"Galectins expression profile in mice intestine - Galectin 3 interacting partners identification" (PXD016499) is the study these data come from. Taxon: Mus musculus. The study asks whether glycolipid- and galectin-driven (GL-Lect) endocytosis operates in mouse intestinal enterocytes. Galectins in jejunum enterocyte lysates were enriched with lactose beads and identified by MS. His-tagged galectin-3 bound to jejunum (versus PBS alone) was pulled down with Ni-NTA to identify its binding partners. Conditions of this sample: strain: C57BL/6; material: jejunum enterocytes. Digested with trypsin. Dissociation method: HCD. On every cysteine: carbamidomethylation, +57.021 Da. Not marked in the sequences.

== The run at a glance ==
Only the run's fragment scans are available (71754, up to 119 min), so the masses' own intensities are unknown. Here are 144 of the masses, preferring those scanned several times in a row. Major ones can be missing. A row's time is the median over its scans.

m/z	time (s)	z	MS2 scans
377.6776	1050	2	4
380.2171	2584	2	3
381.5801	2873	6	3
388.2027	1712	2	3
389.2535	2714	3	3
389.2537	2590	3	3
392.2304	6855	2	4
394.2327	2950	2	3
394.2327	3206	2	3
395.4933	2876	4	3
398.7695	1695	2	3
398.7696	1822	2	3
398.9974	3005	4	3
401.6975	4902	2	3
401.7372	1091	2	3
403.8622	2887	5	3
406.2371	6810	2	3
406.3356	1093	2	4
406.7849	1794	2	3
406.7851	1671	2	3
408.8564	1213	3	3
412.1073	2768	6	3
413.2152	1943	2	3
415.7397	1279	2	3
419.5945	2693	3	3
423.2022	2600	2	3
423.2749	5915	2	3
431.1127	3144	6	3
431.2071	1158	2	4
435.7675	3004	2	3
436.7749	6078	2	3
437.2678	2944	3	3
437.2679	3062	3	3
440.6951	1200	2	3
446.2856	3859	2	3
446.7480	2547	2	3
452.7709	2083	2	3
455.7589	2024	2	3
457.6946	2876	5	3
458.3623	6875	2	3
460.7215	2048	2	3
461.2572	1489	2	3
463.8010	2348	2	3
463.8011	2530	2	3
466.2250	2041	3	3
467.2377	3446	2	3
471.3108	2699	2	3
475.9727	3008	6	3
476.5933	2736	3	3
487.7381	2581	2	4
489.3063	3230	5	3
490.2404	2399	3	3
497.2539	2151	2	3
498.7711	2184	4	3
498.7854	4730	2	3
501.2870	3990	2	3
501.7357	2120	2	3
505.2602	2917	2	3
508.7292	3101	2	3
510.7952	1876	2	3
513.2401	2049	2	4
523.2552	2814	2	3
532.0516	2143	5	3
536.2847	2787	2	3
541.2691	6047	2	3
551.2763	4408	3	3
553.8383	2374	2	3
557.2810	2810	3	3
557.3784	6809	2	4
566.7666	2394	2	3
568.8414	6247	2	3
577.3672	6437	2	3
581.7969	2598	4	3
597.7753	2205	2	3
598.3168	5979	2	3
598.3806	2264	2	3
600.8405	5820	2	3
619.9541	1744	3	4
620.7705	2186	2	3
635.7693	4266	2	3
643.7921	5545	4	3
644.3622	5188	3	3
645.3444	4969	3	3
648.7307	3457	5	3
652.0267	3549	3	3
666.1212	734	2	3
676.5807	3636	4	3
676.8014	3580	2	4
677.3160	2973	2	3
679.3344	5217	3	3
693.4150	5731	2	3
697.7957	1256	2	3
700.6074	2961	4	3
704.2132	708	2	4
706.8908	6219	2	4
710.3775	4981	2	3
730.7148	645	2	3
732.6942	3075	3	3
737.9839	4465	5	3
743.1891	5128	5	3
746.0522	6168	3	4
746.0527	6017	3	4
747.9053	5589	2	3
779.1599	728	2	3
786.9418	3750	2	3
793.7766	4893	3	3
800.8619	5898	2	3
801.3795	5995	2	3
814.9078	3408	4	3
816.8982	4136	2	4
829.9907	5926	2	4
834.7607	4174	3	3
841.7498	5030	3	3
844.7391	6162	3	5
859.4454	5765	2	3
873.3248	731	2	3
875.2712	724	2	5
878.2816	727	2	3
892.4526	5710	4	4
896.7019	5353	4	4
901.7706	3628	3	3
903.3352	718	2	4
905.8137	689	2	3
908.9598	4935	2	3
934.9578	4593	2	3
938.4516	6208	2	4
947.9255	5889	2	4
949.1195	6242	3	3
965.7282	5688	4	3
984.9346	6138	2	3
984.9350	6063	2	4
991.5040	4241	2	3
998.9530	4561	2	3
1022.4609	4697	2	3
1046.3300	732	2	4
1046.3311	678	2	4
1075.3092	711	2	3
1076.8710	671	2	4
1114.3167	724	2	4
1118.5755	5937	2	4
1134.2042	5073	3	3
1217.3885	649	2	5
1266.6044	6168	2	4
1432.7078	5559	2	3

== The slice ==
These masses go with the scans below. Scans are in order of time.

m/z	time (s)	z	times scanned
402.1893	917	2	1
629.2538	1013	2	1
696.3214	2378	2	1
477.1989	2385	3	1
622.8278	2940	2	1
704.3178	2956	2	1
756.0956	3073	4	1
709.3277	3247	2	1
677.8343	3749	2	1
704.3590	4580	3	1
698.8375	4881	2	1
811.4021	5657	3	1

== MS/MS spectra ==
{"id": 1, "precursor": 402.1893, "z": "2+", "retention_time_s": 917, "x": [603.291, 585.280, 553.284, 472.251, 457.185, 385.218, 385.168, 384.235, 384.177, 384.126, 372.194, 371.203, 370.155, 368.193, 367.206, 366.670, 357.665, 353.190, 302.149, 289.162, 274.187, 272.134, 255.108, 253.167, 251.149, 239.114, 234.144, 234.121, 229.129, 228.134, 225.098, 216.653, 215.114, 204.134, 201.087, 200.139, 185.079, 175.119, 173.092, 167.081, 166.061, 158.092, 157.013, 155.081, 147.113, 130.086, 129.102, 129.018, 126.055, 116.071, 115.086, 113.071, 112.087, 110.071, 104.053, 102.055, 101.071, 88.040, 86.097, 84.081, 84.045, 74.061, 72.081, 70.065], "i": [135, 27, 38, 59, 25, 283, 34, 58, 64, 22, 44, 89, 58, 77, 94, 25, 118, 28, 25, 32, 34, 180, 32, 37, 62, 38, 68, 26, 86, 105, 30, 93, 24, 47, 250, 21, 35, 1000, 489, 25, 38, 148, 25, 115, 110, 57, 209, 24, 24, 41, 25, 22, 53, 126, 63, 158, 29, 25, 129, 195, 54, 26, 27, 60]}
Peak labels: 147.11 -> y1 +K | 234.14 -> y2 +S | 371.20 -> y3 +H | 472.25 -> y4 +T | 603.29 -> y5 +M | 302.15 -> y5(2+) | 366.67 -> y6(2+) +E | 201.09 -> b2 +AE | 129.10 -> y1-H2O | 130.09 -> y1-NH3 | 353.19 -> y3-H2O | 585.28 -> y5-H2O | 357.67 -> y6-H2O(2+) | 173.09 -> a2 | 370.16 -> int. MTH | 457.19 -> int. MTHS | 74.06 -> imm T | 84.05 -> imm E-H2O | 84.08 -> imm K-NH3 | 102.06 -> imm E | 104.05 -> imm M | 110.07 -> imm H
Suggested sequence: AEMTHSK (confidence 0.99)

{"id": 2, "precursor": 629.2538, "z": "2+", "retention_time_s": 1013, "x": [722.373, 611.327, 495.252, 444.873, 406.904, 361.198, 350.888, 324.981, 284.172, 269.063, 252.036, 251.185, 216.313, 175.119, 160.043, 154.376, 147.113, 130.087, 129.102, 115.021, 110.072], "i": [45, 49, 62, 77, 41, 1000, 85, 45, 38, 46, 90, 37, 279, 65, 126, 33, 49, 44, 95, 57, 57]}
Peak labels: nothing assigned
Suggested sequence: no confident match

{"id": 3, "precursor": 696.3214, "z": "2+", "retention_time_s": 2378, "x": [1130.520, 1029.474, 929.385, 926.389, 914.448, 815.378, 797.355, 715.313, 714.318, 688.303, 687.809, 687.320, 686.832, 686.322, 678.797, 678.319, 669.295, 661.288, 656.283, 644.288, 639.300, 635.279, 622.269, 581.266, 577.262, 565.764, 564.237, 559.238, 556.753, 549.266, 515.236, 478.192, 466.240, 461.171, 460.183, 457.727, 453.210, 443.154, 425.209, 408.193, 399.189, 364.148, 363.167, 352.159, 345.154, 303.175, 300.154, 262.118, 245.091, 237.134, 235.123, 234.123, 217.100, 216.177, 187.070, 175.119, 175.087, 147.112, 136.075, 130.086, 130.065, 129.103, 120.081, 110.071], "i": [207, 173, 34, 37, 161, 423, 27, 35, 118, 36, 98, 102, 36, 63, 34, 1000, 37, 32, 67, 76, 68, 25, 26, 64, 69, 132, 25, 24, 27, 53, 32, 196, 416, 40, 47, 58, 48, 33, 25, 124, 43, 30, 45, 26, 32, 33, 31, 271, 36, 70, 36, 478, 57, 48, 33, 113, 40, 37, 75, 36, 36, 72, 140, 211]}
Peak labels: 175.12 -> y1 +R | 303.18 -> y3 +GA | 466.24 -> y4 +Y | 581.27 -> y5 +D | 678.32 -> y6 +P | 815.38 -> y7 +H | 408.19 -> y7(2+) | 914.45 -> y8 +V | 457.73 -> y8(2+) | 1029.47 -> y9 +D | 515.24 -> y9(2+) | 1130.52 -> y10 +T | 565.76 -> y10(2+) | 639.30 -> y11(2+) +F | 262.12 -> b2 +NF | 363.17 -> b3 +T | 478.19 -> b4 +D | 577.26 -> b5 +V | 714.32 -> b6 +H | 564.24 -> y5-NH3 | 661.29 -> y6-NH3 | 399.19 -> y7-H2O(2+) | 556.75 -> y10-H2O(2+) | 245.09 -> b2-NH3 | 345.15 -> b3-H2O | 460.18 -> b4-H2O | 234.12 -> a2 | 549.27 -> a5 | 686.32 -> a6 | 687.32 -> precursor-H2O(2+) | 687.81 -> precursor-NH3(2+) | 237.13 -> int. VH | 352.16 -> int. DVH | 364.15 -> int. FTD | 453.21 -> int. TDVH | 110.07 -> imm H | 120.08 -> imm F | 136.08 -> imm Y
Suggested sequence: NFTDVHPDYGAR (confidence 0.99)

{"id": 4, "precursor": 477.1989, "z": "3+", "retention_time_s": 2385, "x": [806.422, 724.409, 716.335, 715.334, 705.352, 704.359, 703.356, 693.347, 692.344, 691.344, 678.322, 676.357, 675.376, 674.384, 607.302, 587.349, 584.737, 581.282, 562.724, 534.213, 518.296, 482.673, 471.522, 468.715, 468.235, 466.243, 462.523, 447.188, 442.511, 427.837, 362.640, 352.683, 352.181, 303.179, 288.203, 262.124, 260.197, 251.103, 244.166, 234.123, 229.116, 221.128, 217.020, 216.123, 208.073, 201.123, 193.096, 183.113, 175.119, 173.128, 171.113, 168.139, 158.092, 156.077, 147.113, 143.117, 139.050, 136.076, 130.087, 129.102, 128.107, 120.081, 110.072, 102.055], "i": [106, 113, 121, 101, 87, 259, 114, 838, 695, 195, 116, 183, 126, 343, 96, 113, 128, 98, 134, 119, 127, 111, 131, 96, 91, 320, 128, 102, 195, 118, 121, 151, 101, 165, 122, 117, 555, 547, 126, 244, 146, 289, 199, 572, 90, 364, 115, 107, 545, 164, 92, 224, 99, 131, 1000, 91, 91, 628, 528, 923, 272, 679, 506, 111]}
Compared with scan 3, the neutral mass is about 37.95 Da heavier. Shared peaks include that scan's y1, y3, y4 and y6. Moved by the same mass, divided by the ion's charge: scan 3's y9(2+) to 534.21, y10(2+) to 584.74.
Peak labels: 175.12 -> y1 +R | 303.18 -> y3 +GA | 466.24 -> y4 +Y | 678.32 -> y6 +PD | 534.21 -> y9(2+) +D(+37.95)VH | 584.74 -> y10(2+) +T | 482.67 -> b8(2+) | 158.09 -> y1-NH3 | 234.12 -> a2 | 471.52 -> precursor-NH3(3+) | 110.07 -> imm H | 120.08 -> imm F | 136.08 -> imm Y
Suggested sequence: NFTDVHPDYGAR + a calcium ion in place of two protons (+37.947 Da) (site open) (confidence 0.75)

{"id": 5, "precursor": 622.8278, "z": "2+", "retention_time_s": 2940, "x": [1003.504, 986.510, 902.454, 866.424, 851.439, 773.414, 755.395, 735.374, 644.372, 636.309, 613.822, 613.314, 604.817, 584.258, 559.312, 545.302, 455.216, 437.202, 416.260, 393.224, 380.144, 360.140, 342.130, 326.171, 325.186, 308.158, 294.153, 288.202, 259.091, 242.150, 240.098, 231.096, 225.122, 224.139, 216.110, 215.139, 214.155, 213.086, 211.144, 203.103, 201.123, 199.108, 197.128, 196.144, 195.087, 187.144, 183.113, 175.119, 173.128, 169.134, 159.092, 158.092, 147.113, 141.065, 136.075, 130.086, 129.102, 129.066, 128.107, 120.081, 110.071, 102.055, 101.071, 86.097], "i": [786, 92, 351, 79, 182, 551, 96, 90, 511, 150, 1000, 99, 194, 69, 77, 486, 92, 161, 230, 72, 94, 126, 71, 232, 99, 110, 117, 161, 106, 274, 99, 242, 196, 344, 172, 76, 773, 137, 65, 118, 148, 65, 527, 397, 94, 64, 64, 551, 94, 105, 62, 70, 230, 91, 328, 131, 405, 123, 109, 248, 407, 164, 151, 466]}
Peak labels: 175.12 -> y1 +R | 288.20 -> y2 +L | 416.26 -> y3 +Q | 545.30 -> y4 +E | 644.37 -> y5 +V | 773.41 -> y6 +E | 902.45 -> y7 +E | 1003.50 -> y8 +T | 242.15 -> b2 +QL | 158.09 -> y1-NH3 | 224.14 -> b2-H2O | 225.12 -> b2-NH3 | 325.19 -> b3-H2O | 326.17 -> b3-NH3 | 455.22 -> b4-NH3 | 584.26 -> b5-NH3 | 101.07 -> a1 | 214.16 -> a2 | 613.82 -> precursor-H2O(2+) | 187.14 -> int. LT-CO | 197.13 -> int. LT-H2O | 203.10 -> int. TE-CO | 213.09 -> int. TE-H2O | 215.14 -> int. LT | 231.10 -> int. TE | 259.09 -> int. EE | 342.13 -> int. TEE-H2O | 360.14 -> int. TEE | 86.10 -> imm L/I | 102.06 -> imm E
Suggested sequence: QLTEEVEQLR (confidence 0.99)

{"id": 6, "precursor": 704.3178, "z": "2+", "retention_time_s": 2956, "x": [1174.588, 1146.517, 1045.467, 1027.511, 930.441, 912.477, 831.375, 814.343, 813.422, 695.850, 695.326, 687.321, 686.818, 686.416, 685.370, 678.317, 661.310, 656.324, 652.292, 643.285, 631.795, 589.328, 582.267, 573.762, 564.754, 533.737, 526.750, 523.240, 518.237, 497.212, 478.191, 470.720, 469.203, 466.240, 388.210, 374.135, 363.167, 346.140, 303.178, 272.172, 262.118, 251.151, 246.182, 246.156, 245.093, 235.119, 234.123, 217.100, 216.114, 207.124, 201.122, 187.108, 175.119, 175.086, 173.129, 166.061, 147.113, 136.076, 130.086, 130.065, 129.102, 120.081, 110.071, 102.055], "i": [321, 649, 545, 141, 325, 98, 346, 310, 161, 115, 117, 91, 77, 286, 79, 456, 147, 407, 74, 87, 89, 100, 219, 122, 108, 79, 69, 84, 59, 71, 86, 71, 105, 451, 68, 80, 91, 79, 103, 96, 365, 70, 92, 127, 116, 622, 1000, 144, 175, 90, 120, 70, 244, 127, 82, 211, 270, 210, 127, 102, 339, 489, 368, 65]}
Against scan 3, this peptide measures about 15.99 Da heavier. The peaks in common include scan 3's b2, b3, b4, y1, y3, y4 and y6. Shifted by that mass, divided by the ion's charge: that scan's y7 to 831.38, y8 to 930.44, y9 to 1045.47, y9(2+) to 523.24, y10 to 1146.52.
Peak labels: 175.12 -> y1 +R | 246.16 -> y2 +A | 303.18 -> y3 +G | 466.24 -> y4 +Y | 678.32 -> y6 +PD | 831.38 -> y7 +H(+15.99) | 930.44 -> y8 +V | 1045.47 -> y9 +D | 523.24 -> y9(2+) | 1146.52 -> y10 +T | 573.76 -> y10(2+) | 262.12 -> b2 +NF | 363.17 -> b3 +T | 478.19 -> b4 +D | 814.34 -> y7-NH3 | 564.75 -> y10-H2O(2+) | 245.09 -> b2-NH3 | 346.14 -> b3-NH3 | 234.12 -> a2 | 469.20 -> int. TDVH(+15.99) | 110.07 -> imm H | 120.08 -> imm F | 136.08 -> imm Y
Suggested sequence: NFTDVH(+15.99)PDYGAR (confidence 0.75)

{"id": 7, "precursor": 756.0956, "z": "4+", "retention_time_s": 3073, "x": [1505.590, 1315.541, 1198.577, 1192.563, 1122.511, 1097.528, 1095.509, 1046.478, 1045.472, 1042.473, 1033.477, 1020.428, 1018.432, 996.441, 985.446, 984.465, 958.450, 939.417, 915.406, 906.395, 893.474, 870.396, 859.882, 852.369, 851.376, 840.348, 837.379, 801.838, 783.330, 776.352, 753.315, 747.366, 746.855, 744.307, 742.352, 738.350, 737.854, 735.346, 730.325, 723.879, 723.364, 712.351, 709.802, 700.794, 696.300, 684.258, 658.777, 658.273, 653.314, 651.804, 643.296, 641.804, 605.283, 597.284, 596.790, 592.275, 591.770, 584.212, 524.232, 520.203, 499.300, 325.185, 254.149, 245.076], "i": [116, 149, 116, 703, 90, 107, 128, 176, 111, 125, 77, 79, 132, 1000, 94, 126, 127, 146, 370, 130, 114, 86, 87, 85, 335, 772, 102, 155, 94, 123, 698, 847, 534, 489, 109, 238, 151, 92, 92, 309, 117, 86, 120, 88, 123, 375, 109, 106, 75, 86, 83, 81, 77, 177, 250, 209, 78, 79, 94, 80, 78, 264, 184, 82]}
Peak labels: 524.23 -> y4 | 684.26 -> y5 +C | 783.33 -> y6 +V | 840.35 -> y7 +G | 939.42 -> y8 +V | 996.44 -> y9 +G | 1095.51 -> y10 +V | 1192.56 -> y11 +P | 596.79 -> y11(2+) | 1018.43 -> b10 | 709.80 -> b14(2+) | 753.32 -> b15(2+) +S | 801.84 -> b16(2+) +P | 851.38 -> b17(2+) +V | 915.41 -> b18(2+) +Q | 651.80 -> y12-H2O(2+) | 700.79 -> b14-H2O(2+) | 744.31 -> b15-H2O(2+) | 906.40 -> b18-H2O(2+) | 254.15 -> int. PVG | 325.19 -> int. PVQ
Suggested sequence: GASDTPHHQSPSSESPVQPVGVGVCSMMR (confidence 0.90)

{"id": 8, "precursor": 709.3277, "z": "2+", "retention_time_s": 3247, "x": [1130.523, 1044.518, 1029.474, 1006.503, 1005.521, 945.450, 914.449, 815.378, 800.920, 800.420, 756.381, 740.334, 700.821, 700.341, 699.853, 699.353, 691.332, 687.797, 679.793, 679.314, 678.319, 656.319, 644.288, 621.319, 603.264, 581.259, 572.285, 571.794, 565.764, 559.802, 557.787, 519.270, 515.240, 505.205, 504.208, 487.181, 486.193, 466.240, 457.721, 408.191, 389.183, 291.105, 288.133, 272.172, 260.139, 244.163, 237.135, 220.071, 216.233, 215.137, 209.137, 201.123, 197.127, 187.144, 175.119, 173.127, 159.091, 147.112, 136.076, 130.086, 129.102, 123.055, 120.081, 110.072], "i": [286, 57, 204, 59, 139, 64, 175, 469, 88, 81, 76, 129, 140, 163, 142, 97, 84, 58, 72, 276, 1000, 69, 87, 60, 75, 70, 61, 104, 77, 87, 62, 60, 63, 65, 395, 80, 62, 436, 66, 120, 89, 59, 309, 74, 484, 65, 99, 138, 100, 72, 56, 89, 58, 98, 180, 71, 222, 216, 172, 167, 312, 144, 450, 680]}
Relative to scan 3, the neutral mass is about 26.01 Da heavier. The peaks in common include that scan's y6, y7, y7(2+), y8, y9, y9(2+), y10 and y10(2+). Moved by the same mass: scan 3's b2 to 288.13, b3 to 389.18, b4 to 504.21, b6 to 740.33.
Peak labels: 175.12 -> y1 +R | 466.24 -> y4 +YGA | 678.32 -> y6 +PD | 815.38 -> y7 +H | 408.19 -> y7(2+) | 914.45 -> y8 +V | 1029.47 -> y9 +D | 515.24 -> y9(2+) | 1130.52 -> y10 +T | 565.76 -> y10(2+) | 288.13 -> b2 +(+26.02)-NF | 389.18 -> b3 +T | 504.21 -> b4 +D | 740.33 -> b6 +VH | 486.19 -> b4-H2O | 487.18 -> b4-NH3 | 260.14 -> a2 | 700.82 -> precursor-NH3(2+) | 209.14 -> int. VH-CO | 237.14 -> int. VH | 110.07 -> imm H | 120.08 -> imm F | 136.08 -> imm Y
Suggested sequence: (+26.02)-NFTDVHPDYGAR (confidence 0.85)

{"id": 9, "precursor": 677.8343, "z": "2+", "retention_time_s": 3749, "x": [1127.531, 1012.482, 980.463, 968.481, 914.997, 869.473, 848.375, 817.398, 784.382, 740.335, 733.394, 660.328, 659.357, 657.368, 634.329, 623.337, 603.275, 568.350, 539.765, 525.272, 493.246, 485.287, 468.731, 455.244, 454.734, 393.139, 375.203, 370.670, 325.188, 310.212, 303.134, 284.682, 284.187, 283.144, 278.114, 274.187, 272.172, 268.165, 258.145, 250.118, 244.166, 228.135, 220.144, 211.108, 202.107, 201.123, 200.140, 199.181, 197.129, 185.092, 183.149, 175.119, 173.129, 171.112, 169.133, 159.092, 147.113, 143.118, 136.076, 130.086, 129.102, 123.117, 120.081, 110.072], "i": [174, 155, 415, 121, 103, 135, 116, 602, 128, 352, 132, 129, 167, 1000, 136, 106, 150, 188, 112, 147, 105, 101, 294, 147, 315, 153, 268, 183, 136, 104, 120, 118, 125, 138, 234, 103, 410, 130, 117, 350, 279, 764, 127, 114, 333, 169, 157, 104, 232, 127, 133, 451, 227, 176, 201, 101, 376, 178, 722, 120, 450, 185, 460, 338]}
Peak labels: 175.12 -> y1 +R | 657.37 -> y7 | 817.40 -> y8 +C | 980.46 -> y9 +Y | 1127.53 -> y10 +F | 228.14 -> b2 +IN | 375.20 -> b3 +F | 485.29 -> y5-H2O | 211.11 -> b2-NH3 | 200.14 -> a2 | 120.08 -> imm F | 136.08 -> imm Y
Suggested sequence: INFYCPGSALGR (confidence 0.90)

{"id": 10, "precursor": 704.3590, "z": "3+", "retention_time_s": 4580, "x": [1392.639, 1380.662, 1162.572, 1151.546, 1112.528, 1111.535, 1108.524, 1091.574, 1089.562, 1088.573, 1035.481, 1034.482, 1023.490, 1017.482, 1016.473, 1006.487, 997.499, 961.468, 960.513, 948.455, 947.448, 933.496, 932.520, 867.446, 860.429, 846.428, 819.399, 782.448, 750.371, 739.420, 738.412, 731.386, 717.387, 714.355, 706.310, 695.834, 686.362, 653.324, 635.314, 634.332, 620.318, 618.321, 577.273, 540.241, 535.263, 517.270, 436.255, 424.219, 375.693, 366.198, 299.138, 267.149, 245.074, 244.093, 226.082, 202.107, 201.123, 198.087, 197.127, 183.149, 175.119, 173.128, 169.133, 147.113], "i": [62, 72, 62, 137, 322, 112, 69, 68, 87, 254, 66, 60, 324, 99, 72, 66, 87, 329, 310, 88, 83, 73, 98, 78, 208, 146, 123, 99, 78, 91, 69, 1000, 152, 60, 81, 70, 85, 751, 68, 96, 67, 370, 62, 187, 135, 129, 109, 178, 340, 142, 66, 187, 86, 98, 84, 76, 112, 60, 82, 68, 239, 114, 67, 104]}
Peak labels: 175.12 -> y1 +R | 535.26 -> y4 +LCS | 634.33 -> y5 +V | 731.39 -> y6 +P | 366.20 -> y6(2+) | 860.43 -> y7 +E | 1023.49 -> y8 +Y | 1151.55 -> y9 +Q | 540.24 -> b4 | 653.32 -> b5 +L | 750.37 -> b6 +P | 375.69 -> b6(2+) | 424.22 -> b7(2+) +P | 960.51 -> b8 +I | 1088.57 -> b9 +Q | 714.36 -> y6-NH3 | 635.31 -> b5-H2O | 932.52 -> a8 | 169.13 -> int. PV-CO | 197.13 -> int. PV | 436.26 -> int. PPIQ
Suggested sequence: (+42.01)-ERPDLPPIQYEPVLCSR (confidence 0.70)

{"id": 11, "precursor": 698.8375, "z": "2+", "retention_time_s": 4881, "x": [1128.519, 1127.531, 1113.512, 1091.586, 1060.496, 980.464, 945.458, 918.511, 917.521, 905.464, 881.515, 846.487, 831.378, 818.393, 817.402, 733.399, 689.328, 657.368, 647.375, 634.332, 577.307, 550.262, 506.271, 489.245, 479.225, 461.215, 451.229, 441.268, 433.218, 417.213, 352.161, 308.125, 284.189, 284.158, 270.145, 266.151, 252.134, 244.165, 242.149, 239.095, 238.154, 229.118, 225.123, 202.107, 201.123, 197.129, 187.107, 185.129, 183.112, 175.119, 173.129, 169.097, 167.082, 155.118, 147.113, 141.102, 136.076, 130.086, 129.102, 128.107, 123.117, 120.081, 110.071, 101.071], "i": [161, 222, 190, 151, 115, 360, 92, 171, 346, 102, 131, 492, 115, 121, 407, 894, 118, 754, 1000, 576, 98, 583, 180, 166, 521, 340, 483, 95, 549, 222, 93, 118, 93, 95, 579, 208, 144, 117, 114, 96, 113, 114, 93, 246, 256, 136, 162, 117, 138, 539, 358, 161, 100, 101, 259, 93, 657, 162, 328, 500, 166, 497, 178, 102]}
Peak labels: 175.12 -> y1 +R | 657.37 -> y7 | 817.40 -> y8 +C | 980.46 -> y9 +Y | 1127.53 -> y10 +F | 270.15 -> b2 +(+42.01)-IN | 417.21 -> b3 +F | 252.13 -> b2-H2O | 128.11 -> a1 | 242.15 -> a2 | 120.08 -> imm F | 136.08 -> imm Y
Suggested sequence: (+42.01)-INFYCPGSALGR (confidence 0.35)

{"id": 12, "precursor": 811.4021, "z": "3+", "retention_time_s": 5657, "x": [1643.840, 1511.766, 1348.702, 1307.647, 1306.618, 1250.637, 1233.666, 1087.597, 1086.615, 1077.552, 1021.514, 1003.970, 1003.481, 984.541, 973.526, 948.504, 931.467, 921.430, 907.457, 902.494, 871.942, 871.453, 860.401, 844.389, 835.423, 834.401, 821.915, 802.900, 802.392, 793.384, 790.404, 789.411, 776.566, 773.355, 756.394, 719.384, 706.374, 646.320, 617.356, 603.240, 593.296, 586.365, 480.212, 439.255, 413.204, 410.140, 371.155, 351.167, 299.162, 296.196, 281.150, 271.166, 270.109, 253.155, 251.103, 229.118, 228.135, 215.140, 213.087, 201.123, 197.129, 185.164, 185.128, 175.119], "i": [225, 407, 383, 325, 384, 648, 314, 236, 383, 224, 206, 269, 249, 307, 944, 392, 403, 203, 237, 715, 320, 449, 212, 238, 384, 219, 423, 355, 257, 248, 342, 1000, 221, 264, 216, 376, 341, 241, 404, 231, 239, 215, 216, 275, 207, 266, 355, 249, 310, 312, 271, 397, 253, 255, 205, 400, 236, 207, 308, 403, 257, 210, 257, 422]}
Peak labels: 617.36 -> y5 | 789.41 -> y7 +GD | 902.49 -> y8 +L | 973.53 -> y9 +A | 1086.62 -> y10 +L | 1233.67 -> y11 +F | 1348.70 -> y12 +D | 1511.77 -> y13 +Y | 756.39 -> y13(2+) | 821.92 -> y14(2+) +M | 871.45 -> y15(2+) +V | 229.12 -> b2 +LD | 921.43 -> b8 | 603.24 -> b5-NH3 | 773.36 -> b7-NH3 | 201.12 -> a2 | 410.14 -> int. MYD
Suggested sequence: LDYNNAVMYDFLALGDINKDK (confidence 0.99)

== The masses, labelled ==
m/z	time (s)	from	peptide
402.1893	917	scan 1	AEMTHSK
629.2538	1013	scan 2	unknown
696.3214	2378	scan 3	NFTDVHPDYGAR
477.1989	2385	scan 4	NFTDVHPDYGAR and a calcium ion in place of two protons (+37.947 Da), position not fixed by the fragments (uncertain)
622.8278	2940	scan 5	QLTEEVEQLR
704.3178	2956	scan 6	NFTDVH(+15.99)PDYGAR (uncertain)
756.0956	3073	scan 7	GASDTPHHQSPSSESPVQPVGVGVCSMMR
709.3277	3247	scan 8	(+26.02)-NFTDVHPDYGAR
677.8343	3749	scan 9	INFYCPGSALGR
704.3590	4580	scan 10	(+42.01)-ERPDLPPIQYEPVLCSR (uncertain)
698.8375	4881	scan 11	(+42.01)-INFYCPGSALGR (only a guess)
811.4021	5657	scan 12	LDYNNAVMYDFLALGDINKDK